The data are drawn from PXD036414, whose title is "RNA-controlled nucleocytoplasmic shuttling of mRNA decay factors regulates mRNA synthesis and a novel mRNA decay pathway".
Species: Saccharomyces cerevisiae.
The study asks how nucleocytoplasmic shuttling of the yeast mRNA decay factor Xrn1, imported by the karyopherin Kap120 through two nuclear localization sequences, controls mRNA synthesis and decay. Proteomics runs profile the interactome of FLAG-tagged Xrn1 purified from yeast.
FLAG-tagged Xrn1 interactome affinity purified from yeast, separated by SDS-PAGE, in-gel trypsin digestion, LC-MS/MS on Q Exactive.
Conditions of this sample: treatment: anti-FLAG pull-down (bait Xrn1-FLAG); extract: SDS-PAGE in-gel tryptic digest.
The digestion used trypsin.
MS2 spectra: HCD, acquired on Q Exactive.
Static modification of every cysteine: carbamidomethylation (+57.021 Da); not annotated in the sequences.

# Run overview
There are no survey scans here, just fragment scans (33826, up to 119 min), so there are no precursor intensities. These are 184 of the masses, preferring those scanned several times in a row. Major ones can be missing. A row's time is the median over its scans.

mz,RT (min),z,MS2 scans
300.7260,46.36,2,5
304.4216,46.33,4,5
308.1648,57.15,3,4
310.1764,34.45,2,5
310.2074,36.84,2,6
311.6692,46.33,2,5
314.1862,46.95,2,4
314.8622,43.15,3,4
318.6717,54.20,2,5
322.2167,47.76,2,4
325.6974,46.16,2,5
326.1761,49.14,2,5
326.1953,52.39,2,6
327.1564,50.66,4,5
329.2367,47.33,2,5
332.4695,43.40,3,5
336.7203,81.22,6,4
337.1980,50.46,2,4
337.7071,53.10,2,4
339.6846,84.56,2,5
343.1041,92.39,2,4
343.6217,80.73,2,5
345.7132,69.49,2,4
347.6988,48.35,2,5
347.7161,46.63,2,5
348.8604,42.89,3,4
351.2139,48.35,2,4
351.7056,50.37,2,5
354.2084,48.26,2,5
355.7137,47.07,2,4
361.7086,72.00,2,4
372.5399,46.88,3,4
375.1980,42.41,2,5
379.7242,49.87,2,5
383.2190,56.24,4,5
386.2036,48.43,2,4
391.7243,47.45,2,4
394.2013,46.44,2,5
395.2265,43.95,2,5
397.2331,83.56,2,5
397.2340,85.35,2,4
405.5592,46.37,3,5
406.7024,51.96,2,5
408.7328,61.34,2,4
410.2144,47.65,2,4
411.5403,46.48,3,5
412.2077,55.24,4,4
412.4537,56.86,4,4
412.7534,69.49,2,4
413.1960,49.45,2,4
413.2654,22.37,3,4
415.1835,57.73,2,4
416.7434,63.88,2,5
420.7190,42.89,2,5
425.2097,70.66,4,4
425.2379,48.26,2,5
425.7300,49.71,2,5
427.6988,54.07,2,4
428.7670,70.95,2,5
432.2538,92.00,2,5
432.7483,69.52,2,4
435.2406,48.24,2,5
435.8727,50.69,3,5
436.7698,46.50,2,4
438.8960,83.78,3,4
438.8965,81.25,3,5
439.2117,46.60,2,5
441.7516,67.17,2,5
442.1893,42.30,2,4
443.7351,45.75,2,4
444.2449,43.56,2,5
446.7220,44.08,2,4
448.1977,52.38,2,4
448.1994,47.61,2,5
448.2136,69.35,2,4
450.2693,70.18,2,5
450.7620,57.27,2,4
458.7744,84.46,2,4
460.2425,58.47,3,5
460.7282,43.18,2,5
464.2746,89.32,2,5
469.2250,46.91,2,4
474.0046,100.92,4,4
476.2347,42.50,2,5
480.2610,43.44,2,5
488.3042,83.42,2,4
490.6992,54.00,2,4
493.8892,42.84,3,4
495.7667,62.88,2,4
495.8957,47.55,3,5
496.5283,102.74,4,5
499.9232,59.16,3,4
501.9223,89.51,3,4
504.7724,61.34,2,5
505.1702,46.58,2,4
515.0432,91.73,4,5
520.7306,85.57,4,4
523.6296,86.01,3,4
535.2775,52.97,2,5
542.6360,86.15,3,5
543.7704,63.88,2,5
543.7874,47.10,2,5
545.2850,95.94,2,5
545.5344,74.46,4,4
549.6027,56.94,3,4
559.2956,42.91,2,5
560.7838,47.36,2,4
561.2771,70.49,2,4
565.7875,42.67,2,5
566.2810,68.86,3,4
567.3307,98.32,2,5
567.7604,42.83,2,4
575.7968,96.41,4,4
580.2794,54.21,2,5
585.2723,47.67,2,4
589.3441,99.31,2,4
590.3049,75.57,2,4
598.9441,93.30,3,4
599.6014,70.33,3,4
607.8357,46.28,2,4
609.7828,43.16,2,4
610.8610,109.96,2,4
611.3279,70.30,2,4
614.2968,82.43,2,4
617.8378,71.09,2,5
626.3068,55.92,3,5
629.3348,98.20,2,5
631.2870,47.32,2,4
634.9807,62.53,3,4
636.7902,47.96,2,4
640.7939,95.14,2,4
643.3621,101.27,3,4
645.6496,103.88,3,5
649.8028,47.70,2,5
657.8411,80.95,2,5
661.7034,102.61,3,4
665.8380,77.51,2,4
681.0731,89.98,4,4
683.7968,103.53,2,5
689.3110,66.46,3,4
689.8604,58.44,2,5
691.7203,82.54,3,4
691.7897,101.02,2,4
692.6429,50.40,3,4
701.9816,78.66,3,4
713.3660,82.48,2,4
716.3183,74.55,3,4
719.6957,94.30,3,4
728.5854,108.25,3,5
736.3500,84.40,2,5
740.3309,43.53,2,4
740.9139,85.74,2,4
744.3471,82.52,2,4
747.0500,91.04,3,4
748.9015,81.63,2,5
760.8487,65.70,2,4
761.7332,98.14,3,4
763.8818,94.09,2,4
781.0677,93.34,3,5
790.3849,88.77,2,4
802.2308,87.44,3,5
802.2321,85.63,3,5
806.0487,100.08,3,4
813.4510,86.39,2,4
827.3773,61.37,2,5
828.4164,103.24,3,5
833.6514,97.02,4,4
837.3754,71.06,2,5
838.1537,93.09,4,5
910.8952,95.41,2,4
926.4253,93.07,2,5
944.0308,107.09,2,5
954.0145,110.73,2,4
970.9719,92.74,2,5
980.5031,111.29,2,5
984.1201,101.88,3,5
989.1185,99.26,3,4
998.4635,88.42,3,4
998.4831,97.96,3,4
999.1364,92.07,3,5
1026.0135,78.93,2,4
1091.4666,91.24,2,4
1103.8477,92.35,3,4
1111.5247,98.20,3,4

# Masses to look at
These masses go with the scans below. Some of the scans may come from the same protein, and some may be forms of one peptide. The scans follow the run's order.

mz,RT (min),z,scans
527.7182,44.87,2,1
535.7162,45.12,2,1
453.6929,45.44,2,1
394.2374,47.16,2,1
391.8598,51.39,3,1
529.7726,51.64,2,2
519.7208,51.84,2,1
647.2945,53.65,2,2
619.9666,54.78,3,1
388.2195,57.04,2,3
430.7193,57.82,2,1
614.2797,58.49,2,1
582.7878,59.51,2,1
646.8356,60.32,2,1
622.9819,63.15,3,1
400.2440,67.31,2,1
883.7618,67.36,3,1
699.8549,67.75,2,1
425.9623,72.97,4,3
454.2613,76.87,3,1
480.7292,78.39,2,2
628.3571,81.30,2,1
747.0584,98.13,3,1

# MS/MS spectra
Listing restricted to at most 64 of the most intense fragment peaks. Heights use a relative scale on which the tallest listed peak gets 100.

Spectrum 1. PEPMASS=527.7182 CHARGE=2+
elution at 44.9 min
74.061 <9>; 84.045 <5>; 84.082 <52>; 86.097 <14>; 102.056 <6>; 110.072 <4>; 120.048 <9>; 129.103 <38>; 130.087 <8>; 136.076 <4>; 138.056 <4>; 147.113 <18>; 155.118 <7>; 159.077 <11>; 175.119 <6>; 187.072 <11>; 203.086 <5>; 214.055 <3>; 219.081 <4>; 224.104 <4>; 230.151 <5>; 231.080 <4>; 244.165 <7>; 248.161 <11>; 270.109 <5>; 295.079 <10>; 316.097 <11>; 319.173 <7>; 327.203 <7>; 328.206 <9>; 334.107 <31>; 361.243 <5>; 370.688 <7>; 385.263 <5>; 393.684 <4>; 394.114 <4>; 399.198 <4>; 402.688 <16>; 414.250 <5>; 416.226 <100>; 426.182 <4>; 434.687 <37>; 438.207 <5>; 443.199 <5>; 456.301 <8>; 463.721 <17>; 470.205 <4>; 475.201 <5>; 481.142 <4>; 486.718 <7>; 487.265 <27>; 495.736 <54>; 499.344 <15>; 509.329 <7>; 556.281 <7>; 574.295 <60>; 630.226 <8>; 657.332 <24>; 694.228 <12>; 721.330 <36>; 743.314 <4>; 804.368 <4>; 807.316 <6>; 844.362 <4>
Possible identities:
- DAM(ox)M(ox)SAPGSR (almost certain, 99%)
Labelled peaks: 416.23 y4, 574.30 y6, 434.69 y8^2, 721.33 y7, 334.11 b3, 487.27 y5, 657.33 y7-64, 402.69 y8-64^2, 159.08 a2, 316.10 b3-18, 187.07 b2, 295.08 internal-M(ox)M(ox), 556.28 y6-18, 319.17 y3, 175.12 y1, 438.21 y9-64^2, 270.11 b3-64, 481.14 b4, 470.21 y9^2, 804.37 y8-64, 399.20 y4-17, 219.08 internal-AM(ox)

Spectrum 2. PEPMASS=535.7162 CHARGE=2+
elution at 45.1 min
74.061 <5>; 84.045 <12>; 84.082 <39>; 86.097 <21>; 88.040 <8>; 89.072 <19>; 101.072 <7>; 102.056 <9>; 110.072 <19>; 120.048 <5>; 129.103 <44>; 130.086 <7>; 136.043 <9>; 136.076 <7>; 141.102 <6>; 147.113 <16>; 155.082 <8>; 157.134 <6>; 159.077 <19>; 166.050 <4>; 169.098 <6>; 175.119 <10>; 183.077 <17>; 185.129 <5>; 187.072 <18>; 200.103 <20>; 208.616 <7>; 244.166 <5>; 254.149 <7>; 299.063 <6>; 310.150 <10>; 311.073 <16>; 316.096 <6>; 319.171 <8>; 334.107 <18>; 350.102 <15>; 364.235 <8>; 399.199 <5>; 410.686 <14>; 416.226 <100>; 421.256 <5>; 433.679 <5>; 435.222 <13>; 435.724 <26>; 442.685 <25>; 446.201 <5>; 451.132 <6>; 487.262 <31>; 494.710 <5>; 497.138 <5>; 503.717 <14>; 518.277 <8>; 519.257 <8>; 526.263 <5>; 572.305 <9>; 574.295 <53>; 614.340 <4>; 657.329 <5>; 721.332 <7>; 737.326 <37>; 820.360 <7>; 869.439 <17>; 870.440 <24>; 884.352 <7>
Against scan 1, this peptide measures about 16.00 Da heavier. Shared peaks include that scan's b2, b3, y1, y3, y4, y5 and y6. Shifted by that mass, divided by the ion's charge: scan 1's b4 to 497.14, y7 to 737.33, y8^2 to 442.69.
Possible identities:
- DAM(ox)M(diox)SAPGSR (highly likely, 90%)
Labelled peaks: 416.23 y4, 574.30 y6, 737.33 y7, 487.26 y5, 442.69 y8^2, 159.08 a2, 334.11 b3, 187.07 b2, 410.69 y8-64^2, 503.72 precursor-64^2, 175.12 y1, 88.04 a1, 319.17 y3, 820.36 y8-64, 316.10 b3-18, 497.14 b4, 399.20 y4-17, 433.68 y8-18^2

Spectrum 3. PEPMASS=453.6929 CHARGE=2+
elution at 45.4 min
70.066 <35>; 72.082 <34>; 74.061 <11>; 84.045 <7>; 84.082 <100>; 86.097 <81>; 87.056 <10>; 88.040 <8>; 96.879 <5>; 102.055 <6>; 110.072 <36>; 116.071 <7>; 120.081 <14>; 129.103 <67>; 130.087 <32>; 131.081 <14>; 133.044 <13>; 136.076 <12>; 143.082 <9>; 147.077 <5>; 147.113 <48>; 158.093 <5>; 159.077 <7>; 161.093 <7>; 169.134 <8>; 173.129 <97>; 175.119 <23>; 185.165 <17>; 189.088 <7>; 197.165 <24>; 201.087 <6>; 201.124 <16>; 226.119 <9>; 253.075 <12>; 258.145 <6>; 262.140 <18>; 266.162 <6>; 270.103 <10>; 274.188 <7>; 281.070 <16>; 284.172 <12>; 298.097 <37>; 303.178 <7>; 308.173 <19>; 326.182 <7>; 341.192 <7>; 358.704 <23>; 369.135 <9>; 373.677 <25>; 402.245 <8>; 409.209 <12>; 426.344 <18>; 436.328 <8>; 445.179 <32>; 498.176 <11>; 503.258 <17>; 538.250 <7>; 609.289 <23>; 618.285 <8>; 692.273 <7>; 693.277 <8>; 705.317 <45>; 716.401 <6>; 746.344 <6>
Possible identities:
- CHAEFDK (almost certain, 99%)
Labelled peaks: 84.08 immonium K-17, 129.10 y1-18, 147.11 y1, 298.10 b2, 110.07 immonium H, 130.09 y1-17, 445.18 precursor-17^2, 373.68 y6^2, 609.29 y5, 262.14 y2, 120.08 immonium F, 133.04 a1, 409.21 y3, 498.18 b4, 270.10 a2, 369.14 b3, 88.04 immonium D, 84.05 immonium E-18, 538.25 y4, 102.06 immonium E, 746.34 y6

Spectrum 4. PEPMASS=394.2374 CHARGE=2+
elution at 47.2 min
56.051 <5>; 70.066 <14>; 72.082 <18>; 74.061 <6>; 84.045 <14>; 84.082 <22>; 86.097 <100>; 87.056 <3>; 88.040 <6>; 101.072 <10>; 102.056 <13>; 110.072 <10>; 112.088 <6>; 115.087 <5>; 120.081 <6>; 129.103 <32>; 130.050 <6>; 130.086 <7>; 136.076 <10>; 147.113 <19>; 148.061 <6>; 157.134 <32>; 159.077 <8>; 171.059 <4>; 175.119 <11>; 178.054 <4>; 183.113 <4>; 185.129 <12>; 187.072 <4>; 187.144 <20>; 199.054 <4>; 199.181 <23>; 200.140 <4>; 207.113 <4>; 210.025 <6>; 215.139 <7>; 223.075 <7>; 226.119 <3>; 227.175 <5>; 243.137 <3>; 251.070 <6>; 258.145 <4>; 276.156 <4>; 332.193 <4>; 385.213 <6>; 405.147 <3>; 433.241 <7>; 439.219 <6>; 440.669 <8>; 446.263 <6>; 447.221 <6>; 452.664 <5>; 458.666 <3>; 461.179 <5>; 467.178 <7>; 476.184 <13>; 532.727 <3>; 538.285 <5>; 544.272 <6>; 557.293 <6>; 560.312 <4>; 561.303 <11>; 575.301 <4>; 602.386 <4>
Possible identities:
- LLQTANK (highly likely, 90%)
Labelled peaks: 86.10 immonium L/I, 129.10 y1-18, 199.18 a2, 84.08 immonium K-17, 147.11 y1, 84.05 immonium Q-17, 561.30 y5, 101.07 immonium Q, 130.09 y1-17, 433.24 y4, 544.27 y5-17, 74.06 immonium T, 227.18 b2, 332.19 y3, 87.06 immonium N

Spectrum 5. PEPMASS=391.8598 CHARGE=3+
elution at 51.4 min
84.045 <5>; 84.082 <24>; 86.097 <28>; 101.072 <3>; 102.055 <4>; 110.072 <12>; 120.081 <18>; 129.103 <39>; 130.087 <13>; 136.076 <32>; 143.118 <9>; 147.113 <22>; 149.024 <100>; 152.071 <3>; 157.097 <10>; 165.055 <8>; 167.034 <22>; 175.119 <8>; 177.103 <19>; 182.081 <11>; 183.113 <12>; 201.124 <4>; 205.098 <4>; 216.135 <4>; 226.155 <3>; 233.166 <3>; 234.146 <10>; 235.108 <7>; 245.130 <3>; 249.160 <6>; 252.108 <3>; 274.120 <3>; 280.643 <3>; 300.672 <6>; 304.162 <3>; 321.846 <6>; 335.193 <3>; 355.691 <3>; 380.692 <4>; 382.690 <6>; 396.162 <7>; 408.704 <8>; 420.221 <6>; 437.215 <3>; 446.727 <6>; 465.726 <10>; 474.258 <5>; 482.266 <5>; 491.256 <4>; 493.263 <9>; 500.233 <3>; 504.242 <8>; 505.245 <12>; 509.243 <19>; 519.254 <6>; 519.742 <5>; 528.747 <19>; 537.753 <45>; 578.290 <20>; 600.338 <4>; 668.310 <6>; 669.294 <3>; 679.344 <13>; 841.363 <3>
Possible identities:
- VGSGGHWSATSK (almost certain, 99%)
Labelled peaks: 537.75 y11^2, 129.10 a2, 84.08 immonium K-17, 147.11 y1, 509.24 y10^2, 528.75 y11-18^2, 679.34 y6, 130.09 y1-17, 110.07 immonium H, 157.10 b2, 234.15 y2, 465.73 y9^2, 493.26 y5, 408.70 y7^2, 216.14 a3, 335.19 y3, 437.22 y8^2, 252.11 internal-GGH, 500.23 y10-18^2

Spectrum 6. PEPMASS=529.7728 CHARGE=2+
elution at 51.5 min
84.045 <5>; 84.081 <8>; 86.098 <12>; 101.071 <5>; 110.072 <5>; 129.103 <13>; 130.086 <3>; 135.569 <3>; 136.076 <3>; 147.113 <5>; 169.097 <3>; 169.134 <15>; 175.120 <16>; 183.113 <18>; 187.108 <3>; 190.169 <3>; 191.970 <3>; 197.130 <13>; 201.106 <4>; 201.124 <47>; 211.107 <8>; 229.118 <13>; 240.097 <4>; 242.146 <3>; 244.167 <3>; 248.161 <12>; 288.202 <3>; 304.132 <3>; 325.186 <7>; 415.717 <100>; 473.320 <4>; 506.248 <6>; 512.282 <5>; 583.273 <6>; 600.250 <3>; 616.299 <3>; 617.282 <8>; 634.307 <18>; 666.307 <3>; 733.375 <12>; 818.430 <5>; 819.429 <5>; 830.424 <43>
Possible identities:
- EVPVQEETK (almost certain, 99%)
Labelled peaks: 415.72 y7^2, 201.12 a2, 830.42 y7, 634.31 y5, 169.13 internal-VP-28, 229.12 b2, 129.10 y1-18, 197.13 internal-VP, 248.16 y2, 733.38 y6, 211.11 b2-18, 617.28 y5-17, 84.08 immonium K-17, 325.19 internal-PVQ, 583.27 internal-PVQEE, 506.25 y4, 101.07 immonium Q, 84.05 immonium E-18, 147.11 y1, 130.09 y1-17, 616.30 y5-18

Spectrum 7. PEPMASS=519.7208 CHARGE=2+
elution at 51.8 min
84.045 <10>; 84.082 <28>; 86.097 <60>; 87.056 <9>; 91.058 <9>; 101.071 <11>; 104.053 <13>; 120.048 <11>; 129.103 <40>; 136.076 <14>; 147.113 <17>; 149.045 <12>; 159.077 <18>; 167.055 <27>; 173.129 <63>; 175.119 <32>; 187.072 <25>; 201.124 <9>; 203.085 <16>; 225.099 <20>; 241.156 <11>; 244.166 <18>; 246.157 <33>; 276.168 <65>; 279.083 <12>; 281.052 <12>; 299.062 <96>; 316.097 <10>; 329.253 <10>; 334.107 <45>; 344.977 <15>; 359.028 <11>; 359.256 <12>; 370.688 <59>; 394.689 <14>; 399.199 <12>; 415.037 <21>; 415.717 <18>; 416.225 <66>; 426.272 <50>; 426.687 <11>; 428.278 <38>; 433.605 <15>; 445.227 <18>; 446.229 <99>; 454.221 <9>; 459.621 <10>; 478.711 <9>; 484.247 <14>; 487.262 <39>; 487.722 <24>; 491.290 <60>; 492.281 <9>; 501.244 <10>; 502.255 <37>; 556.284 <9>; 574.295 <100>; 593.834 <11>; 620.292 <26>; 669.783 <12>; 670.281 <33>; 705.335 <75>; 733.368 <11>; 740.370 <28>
Compared with scan 1, this peptide measures about 15.99 Da lighter. Shared peaks include scan 1's b2, b3, y1, y4, y5 and y6. Moved by the same mass, divided by the ion's charge: scan 1's y7 to 705.34, y8^2 to 426.69.
Possible identities:
- DAM(ox)MSAPGSR (almost certain, 99%)
Labelled peaks: 574.30 y6, 705.34 y7, 416.23 y4, 334.11 b3, 487.26 y5, 175.12 y1, 187.07 b2, 487.72 precursor-64^2, 159.08 a2, 394.69 y8-64^2, 104.05 immonium M, 399.20 y4-17, 426.69 y8^2, 316.10 b3-18, 556.28 y6-18

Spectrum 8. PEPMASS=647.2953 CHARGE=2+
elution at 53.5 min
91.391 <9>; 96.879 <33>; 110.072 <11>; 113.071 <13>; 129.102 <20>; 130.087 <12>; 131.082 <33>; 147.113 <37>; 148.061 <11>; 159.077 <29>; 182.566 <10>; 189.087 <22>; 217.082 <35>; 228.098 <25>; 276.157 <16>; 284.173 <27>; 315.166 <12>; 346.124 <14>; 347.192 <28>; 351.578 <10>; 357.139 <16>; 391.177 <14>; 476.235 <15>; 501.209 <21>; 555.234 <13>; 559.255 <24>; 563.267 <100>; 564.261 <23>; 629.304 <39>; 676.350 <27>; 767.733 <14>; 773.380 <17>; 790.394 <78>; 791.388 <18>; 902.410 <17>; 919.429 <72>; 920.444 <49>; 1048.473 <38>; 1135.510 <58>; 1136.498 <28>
Possible identities:
- ASSEENISEAEK (almost certain, 99%)
Labelled peaks: 563.27 y5, 790.39 y7, 919.43 y8, 1135.51 y10, 1048.47 y9, 147.11 y1, 217.08 internal-SE, 131.08 a2, 159.08 b2, 347.19 y3, 676.35 y6, 228.10 b3-18, 559.26 y10-18^2, 189.09 internal-SE-28, 129.10 y1-18, 902.41 y8-17, 276.16 y2, 357.14 b4-18, 476.24 y4, 346.12 internal-SEE, 315.17 internal-NIS, 130.09 y1-17

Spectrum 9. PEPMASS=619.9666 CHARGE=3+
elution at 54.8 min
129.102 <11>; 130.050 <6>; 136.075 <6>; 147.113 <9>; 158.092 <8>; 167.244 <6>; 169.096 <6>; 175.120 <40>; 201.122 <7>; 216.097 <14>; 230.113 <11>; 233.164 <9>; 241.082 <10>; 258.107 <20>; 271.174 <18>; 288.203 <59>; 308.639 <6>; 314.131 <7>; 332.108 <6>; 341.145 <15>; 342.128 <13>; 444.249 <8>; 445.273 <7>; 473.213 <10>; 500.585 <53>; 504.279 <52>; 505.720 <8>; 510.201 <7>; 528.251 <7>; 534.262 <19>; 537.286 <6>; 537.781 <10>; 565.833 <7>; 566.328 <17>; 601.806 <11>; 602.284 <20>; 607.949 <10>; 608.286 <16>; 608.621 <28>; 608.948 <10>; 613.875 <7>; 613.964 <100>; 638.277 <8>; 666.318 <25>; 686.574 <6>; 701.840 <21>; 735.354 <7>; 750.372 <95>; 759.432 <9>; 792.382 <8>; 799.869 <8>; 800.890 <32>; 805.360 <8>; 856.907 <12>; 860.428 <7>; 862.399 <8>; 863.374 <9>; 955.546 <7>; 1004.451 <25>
Possible identities:
- QETPAEEGEQGEKGQIK (almost certain, 99%)
Labelled peaks: 613.96 precursor-18^3, 750.37 y14^2, 800.89 y15^2, 666.32 y12^2, 701.84 y13^2, 258.11 b2, 534.26 y15^3, 341.15 b3-18, 342.13 b3-17, 856.91 y16-17^2, 601.81 y11^2, 230.11 a2, 129.10 y1-18, 241.08 b2-17, 759.43 y7, 147.11 y1, 638.28 b6-18, 444.25 y8^2, 792.38 y15-17^2, 445.27 y4, 169.10 internal-PA, 537.29 y10^2

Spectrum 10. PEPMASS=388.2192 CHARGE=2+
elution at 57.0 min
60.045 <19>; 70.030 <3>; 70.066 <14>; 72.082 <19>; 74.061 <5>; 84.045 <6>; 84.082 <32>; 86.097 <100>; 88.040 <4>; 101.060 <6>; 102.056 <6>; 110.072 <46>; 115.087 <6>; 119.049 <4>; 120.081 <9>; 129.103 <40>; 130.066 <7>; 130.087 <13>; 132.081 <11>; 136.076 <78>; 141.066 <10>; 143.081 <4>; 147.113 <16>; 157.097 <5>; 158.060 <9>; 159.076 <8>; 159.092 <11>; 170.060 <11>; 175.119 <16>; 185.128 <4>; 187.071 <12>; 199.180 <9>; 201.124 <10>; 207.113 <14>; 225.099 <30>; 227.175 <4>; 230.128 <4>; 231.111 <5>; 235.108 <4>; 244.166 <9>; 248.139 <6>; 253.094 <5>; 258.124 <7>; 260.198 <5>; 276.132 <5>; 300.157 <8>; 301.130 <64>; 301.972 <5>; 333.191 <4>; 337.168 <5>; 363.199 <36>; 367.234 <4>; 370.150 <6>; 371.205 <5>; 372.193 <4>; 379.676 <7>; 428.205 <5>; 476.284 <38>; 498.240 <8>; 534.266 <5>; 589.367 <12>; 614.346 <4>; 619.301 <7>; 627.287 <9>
Possible identities:
- ADIITSR (highly likely, 95%)
Labelled peaks: 86.10 immonium L/I, 476.28 y4, 363.20 y3, 60.05 immonium S, 175.12 y1, 187.07 b2, 589.37 y5, 159.08 a2, 300.16 b3, 74.06 immonium T, 88.04 immonium D

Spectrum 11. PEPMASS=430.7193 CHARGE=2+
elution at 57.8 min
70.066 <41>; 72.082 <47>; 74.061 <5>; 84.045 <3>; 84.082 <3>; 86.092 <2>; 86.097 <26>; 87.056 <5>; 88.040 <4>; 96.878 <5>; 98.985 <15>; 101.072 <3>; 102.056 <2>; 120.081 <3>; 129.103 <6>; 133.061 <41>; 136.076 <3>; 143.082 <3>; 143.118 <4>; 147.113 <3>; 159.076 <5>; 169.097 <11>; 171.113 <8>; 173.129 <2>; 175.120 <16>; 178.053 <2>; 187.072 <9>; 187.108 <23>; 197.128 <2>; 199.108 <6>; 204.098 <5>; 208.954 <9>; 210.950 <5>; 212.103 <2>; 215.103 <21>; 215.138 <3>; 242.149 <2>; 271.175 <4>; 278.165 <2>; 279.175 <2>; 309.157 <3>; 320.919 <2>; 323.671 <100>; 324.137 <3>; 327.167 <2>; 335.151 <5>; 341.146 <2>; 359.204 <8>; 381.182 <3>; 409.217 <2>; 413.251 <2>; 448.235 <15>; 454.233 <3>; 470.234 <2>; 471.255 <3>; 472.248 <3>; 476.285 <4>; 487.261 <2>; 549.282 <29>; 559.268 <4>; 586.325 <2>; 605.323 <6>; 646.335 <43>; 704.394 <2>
Possible identities:
- VDPTLCR (almost certain, 99%)
Labelled peaks: 323.67 y5^2, 72.08 immonium V, 646.34 y5, 70.07 immonium P, 549.28 y4, 86.10 immonium L/I, 187.11 a2, 215.10 b2, 175.12 y1, 448.24 y3, 171.11 internal-PT-28, 199.11 internal-PT, 335.15 y2, 74.06 immonium T, 88.04 immonium D, 381.18 y6^2, 215.14 internal-TL, 197.13 internal-TL-18

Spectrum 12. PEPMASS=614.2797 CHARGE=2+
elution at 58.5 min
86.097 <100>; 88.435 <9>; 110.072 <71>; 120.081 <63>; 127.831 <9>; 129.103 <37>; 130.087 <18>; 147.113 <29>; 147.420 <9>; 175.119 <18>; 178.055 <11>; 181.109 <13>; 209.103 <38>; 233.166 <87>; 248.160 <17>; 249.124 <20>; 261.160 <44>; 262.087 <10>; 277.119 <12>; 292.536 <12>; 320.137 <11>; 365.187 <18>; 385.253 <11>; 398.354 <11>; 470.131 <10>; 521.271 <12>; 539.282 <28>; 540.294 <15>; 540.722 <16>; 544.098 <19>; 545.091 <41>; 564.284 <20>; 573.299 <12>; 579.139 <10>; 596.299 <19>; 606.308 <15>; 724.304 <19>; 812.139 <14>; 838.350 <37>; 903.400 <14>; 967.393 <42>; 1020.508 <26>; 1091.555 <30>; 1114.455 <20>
Possible identities:
- IFENCAQM(ox)AK (almost certain, 99%)
Labelled peaks: 86.10 immonium L/I, 233.17 a2, 120.08 immonium F, 261.16 b2, 967.39 y8, 838.35 y7, 129.10 y1-18, 147.11 y1, 564.28 y5, 249.12 internal-FE-28, 1114.46 y9, 724.30 y6, 130.09 y1-17, 365.19 y3, 903.40 y8-64, 277.12 internal-FE

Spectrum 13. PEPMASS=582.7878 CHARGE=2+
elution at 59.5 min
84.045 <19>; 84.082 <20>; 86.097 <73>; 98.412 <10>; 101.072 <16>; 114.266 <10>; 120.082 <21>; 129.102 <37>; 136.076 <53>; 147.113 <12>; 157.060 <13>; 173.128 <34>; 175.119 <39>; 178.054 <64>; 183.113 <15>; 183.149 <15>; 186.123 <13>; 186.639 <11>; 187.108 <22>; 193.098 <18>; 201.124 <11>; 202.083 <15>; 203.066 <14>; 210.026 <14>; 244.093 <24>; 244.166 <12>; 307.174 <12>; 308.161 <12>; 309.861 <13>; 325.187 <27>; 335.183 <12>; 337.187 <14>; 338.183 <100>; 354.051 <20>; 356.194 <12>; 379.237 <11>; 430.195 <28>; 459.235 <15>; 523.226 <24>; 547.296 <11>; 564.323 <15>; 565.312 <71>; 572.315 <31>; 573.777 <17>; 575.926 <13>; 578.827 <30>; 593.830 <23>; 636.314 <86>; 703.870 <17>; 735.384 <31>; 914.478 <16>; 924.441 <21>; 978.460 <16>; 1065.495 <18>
Possible identities:
- VSDQVLNSM(ox)R (almost certain, 99%)
Labelled peaks: 636.31 y5, 86.10 immonium L/I, 175.12 y1, 735.38 y6, 572.32 y5-64, 430.20 b4, 523.23 y4, 187.11 b2, 84.05 immonium Q-17, 1065.50 y9, 573.78 precursor-18^2, 101.07 immonium Q, 978.46 y8, 459.24 y4-64

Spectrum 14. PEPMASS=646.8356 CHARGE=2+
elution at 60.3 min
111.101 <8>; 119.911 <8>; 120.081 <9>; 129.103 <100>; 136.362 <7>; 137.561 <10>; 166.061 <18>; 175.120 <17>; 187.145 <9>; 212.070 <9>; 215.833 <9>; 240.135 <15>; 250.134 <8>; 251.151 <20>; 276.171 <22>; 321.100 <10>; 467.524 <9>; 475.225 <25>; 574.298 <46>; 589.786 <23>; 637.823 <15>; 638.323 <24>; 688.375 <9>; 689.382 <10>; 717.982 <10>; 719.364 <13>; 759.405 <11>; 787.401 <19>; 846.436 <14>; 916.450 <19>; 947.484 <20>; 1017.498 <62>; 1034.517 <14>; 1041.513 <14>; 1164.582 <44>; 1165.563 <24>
Possible identities:
- KFTENVVGGGER (almost certain, 99%)
Labelled peaks: 1017.50 y10, 574.30 y6, 1164.58 y11, 475.23 y5, 638.32 precursor-17^2, 276.17 b2, 916.45 y9, 787.40 y8, 175.12 y1, 637.82 precursor-18^2, 719.36 b6, 120.08 immonium F

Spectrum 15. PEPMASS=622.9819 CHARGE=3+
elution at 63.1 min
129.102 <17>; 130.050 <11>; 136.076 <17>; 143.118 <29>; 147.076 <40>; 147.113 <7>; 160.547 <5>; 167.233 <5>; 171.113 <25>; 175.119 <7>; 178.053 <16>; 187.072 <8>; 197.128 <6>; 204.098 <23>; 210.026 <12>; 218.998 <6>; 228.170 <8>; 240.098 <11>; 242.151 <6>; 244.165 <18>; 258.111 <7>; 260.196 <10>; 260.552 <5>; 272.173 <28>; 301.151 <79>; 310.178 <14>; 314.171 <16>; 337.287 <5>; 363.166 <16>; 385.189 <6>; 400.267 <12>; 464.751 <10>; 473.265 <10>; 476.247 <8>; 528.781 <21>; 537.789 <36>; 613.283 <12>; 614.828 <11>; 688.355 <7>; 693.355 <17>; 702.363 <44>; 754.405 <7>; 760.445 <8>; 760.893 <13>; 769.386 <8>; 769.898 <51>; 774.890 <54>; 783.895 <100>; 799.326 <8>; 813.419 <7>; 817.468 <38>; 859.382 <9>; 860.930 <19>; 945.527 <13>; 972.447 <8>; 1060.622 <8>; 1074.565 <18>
Possible identities: no confident match

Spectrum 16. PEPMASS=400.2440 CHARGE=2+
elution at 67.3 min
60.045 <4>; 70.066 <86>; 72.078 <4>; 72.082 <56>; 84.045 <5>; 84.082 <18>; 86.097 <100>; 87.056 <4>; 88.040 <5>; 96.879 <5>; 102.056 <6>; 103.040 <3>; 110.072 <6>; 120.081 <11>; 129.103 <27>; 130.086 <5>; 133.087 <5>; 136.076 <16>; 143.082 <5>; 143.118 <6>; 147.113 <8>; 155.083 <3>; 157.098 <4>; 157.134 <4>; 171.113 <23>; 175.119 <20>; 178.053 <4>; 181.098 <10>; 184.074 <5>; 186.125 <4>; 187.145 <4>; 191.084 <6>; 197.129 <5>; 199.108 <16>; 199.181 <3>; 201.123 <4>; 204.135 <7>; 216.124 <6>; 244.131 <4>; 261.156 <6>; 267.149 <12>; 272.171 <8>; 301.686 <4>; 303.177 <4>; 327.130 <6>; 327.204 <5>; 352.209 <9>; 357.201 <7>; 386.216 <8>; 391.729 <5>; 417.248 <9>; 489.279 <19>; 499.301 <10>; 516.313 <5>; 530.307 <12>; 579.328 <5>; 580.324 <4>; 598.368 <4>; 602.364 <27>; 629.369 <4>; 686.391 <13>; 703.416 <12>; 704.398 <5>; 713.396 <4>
Possible identities:
- LGVNLQR (almost certain, 98%)
Labelled peaks: 86.10 immonium L/I, 72.08 immonium V, 171.11 b2, 175.12 y1, 686.39 y6, 530.31 y4, 143.12 a2, 84.05 immonium Q-17, 391.73 precursor-17^2, 327.20 internal-VNL, 629.37 y5, 87.06 immonium N, 303.18 y2

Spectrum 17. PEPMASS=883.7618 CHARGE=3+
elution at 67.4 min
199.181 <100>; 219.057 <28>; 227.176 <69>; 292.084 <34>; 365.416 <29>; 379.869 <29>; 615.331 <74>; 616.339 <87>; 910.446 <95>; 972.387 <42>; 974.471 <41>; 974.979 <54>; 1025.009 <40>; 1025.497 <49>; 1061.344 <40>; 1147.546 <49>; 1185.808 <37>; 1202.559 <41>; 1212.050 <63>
Possible identities:
- LIEDETQATTNNTVEKDNNTLER as its M+1 isotope (about even, 60%)
Labelled peaks: 199.18 a2, 910.45 y16^2, 227.18 b2, 974.98 y17^2 isotope, 1202.56 y21-18^2, 974.47 y17^2, 1025.01 y18^2

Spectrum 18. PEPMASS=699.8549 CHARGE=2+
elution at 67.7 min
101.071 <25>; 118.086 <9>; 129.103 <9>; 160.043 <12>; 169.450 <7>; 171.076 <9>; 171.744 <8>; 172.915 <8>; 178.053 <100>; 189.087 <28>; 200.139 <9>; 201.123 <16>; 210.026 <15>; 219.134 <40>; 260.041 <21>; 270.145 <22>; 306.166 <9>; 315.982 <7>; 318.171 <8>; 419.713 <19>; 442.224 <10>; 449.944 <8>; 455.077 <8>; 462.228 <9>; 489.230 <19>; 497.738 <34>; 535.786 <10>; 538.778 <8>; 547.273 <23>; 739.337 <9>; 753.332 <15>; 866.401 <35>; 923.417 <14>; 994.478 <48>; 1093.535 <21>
Possible identities: unidentified

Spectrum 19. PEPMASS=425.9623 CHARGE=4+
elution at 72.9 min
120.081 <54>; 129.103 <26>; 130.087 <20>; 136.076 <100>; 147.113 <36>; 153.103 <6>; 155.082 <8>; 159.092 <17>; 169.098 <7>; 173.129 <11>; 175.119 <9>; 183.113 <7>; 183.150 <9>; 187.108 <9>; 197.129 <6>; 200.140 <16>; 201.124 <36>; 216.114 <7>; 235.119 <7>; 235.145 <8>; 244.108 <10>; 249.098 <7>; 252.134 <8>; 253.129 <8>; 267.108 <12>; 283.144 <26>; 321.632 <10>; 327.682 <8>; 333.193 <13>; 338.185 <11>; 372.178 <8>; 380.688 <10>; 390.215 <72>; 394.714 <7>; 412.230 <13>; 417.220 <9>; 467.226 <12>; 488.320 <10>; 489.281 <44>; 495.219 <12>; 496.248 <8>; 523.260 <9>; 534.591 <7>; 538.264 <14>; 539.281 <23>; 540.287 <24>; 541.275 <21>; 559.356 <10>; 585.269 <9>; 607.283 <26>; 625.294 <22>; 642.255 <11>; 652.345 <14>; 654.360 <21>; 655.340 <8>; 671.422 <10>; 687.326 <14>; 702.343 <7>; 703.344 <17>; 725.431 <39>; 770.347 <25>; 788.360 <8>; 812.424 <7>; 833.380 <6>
Possible identities:
- VDLM(ox)REESALEHQK (almost certain, 99%)
Labelled peaks: 147.11 y1, 129.10 y1-18, 541.28 y4, 654.36 y5, 130.09 y1-17, 687.33 y11^2, 412.23 y3, 380.69 b6^2, 187.11 a2, 523.26 y4-18, 372.18 b6-17^2, 327.68 y5^2, 496.25 y12^3, 534.59 y13^3, 812.42 y7

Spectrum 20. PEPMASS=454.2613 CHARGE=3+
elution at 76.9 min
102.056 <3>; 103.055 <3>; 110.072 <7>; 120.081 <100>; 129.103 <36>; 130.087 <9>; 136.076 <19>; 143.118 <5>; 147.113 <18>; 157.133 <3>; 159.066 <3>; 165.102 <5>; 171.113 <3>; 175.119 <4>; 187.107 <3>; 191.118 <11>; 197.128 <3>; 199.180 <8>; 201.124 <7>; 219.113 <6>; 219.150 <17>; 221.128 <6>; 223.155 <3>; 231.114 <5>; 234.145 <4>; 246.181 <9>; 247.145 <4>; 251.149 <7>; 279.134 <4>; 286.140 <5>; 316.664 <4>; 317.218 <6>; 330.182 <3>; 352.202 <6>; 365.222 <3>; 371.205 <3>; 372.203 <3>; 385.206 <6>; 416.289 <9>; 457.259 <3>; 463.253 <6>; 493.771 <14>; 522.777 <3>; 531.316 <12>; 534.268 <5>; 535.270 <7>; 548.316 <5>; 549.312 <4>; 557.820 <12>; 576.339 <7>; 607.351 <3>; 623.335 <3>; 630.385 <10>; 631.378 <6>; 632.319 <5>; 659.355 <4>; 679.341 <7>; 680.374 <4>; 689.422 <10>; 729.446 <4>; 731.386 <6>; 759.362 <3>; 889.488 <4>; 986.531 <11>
Possible identities:
- FVKPCVVDVAVK (almost certain, 99%)
Labelled peaks: 120.08 immonium F, 129.10 y1-18, 147.11 y1, 219.15 a2, 493.77 y9^2, 531.32 y5, 557.82 y10^2, 986.53 y9, 630.39 y6, 130.09 y1-17, 246.18 y2, 416.29 y4, 317.22 y3, 731.39 b6, 385.21 internal-VDVA, 143.12 internal-VA-28, 286.14 internal-DVA, 632.32 b5, 889.49 y8, 316.66 b5^2, 729.45 y7, 549.31 y10-17^2, 247.15 b2, 522.78 b9^2, 365.22 y7^2, 171.11 internal-VA, 607.35 y11^2

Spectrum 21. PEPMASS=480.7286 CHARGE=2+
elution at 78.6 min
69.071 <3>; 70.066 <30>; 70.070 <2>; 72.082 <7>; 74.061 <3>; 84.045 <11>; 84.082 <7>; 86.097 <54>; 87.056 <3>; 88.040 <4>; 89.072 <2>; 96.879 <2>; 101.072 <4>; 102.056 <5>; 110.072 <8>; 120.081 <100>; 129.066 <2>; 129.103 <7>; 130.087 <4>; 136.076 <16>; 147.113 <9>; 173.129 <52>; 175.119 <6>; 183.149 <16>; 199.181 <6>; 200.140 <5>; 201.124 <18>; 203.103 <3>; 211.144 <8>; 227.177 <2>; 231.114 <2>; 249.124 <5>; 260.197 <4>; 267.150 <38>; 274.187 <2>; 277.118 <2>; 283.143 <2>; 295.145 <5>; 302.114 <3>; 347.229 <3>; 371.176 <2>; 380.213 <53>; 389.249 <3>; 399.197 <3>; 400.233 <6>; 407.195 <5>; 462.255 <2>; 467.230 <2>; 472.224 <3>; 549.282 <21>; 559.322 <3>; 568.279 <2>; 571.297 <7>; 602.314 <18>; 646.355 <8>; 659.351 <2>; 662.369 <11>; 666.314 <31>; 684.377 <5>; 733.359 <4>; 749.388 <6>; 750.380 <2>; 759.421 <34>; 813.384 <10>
Possible identities:
- FFGM(ox)DSLK (almost certain, 99%)
Labelled peaks: 120.08 immonium F, 86.10 immonium L/I, 267.15 a2, 666.31 y6, 602.31 y6-64, 813.38 y7, 147.11 y1, 129.10 y1-18, 84.08 immonium K-17, 749.39 y7-64, 295.15 b2, 407.20 y7^2, 88.04 immonium D, 130.09 y1-17, 260.20 y2, 347.23 y3, 462.26 y4

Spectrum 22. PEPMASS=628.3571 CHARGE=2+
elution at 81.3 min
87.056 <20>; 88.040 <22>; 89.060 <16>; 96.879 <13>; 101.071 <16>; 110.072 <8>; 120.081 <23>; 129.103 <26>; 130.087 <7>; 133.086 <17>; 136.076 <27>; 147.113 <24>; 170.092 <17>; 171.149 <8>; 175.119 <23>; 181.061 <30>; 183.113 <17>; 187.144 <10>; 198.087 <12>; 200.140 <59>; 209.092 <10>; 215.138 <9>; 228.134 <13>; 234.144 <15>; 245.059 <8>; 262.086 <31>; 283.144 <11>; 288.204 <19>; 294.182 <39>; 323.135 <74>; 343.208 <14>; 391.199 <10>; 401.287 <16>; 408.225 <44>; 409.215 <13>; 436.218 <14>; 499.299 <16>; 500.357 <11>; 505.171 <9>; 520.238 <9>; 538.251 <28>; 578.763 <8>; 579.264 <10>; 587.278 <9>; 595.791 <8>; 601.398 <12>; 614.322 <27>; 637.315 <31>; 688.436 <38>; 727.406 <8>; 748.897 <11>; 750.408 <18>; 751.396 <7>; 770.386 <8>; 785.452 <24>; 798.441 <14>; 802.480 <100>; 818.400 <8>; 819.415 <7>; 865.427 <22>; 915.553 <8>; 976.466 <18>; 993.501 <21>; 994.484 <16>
Possible identities:
- EPNINSTVILR (almost certain, 99%)
Labelled peaks: 802.48 y7, 323.14 b3-18, 688.44 y6, 785.45 y7-17, 175.12 y1, 87.06 immonium N, 288.20 y2, 401.29 y3, 436.22 b4-18, 601.40 y5, 500.36 y4, 209.09 b2-18, 915.55 y8
Likely interfering peptide: NM(ox)QDLVEDFK (2+), giving 147.11 y1, 262.09 b2, 294.18 y2, 505.17 b4, 538.25 y4, 637.32 y5, 750.41 y6, 865.43 y7

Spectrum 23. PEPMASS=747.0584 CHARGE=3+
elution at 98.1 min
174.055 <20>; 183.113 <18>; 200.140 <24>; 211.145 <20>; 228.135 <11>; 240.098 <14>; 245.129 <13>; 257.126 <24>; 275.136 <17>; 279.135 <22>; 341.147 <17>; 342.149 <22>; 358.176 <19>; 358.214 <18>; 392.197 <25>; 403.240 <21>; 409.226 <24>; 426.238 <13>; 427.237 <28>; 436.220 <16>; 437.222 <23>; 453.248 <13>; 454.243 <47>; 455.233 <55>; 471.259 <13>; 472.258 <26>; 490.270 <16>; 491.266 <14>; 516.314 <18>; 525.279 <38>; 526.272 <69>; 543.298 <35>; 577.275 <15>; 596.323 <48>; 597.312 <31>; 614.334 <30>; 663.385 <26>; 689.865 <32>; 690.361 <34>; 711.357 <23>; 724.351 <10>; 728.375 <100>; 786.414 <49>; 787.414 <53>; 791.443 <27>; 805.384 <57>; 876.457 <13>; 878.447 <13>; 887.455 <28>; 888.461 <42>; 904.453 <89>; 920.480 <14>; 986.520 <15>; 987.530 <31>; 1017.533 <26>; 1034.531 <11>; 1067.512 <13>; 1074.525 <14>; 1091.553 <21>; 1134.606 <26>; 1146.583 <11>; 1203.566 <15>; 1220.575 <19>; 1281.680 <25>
Possible identities: no reliable match

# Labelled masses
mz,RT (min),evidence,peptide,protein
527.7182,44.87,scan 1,DAM(ox)M(ox)SAPGSR,DED1
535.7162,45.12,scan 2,DAM(ox)M(diox)SAPGSR,DED1
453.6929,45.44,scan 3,CHAEFDK,TIF4631
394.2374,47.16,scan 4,LLQTANK,TRM44
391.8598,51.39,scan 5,VGSGGHWSATSK,CHO2
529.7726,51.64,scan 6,EVPVQEETK,TIF4631
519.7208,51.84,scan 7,DAM(ox)MSAPGSR,DED1
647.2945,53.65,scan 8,ASSEENISEAEK,TIF4631
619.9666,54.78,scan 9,QETPAEEGEQGEKGQIK,TIF4631
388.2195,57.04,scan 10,ADIITSR,HRB1
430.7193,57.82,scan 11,VDPTLCR,GCD11
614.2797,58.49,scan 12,IFENCAQM(ox)AK,ERG5
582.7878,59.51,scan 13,VSDQVLNSM(ox)R,KIP3
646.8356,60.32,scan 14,KFTENVVGGGER,HRB1
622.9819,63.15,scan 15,unknown,-
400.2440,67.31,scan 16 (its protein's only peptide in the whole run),LGVNLQR,MBP1 (rests on one peptide)
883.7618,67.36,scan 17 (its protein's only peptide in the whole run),LIEDETQATTNNTVEKDNNTLER as its M+1 isotope (uncertain),"MBP1, if the peptide is right (rests on one peptide)"
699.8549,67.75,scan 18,unknown,-
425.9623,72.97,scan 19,VDLM(ox)REESALEHQK,GCD11
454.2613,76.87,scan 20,FVKPCVVDVAVK,ERG5
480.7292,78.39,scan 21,FFGM(ox)DSLK,CHO2
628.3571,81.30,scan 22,EPNINSTVILR,TRM44
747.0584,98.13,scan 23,unknown,-

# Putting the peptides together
- Scans 3, 6, 8 and 9: 4 peptides of Eukaryotic initiation factor 4F subunit p150 (TIF4631, P39935). These scans cover residues 193-204, 274-290, 324-332 and 703-709 of its 952 residues.
- Scans 4 and 22: 2 peptides of tRNA (uracil-O(2)-)-methyltransferase (TRM44, Q02648). These scans cover residues 62-72 and 233-239 of its 567 residues.
- Scans 5 and 21: 2 peptides of Phosphatidylethanolamine N-methyltransferase (CHO2, P05374). These scans cover residues 708-719 and 821-828 of its 869 residues.
- Scans 10 and 14: 2 peptides of Serine/arginine (SR)-type shuttling mRNA binding protein HRB1 (HRB1, P38922). These scans cover residues 190-196 and 363-374 of its 454 residues.
- Scans 11 and 19: 2 peptides of Eukaryotic translation initiation factor 2 subunit gamma (GCD11, P32481). These scans cover residues 251-264 and 402-408 of its 527 residues.
- Scans 12 and 20: 2 peptides of C-22 sterol desaturase ERG5 (ERG5, P54781). These scans cover residues 133-144 and 274-283 of its 538 residues.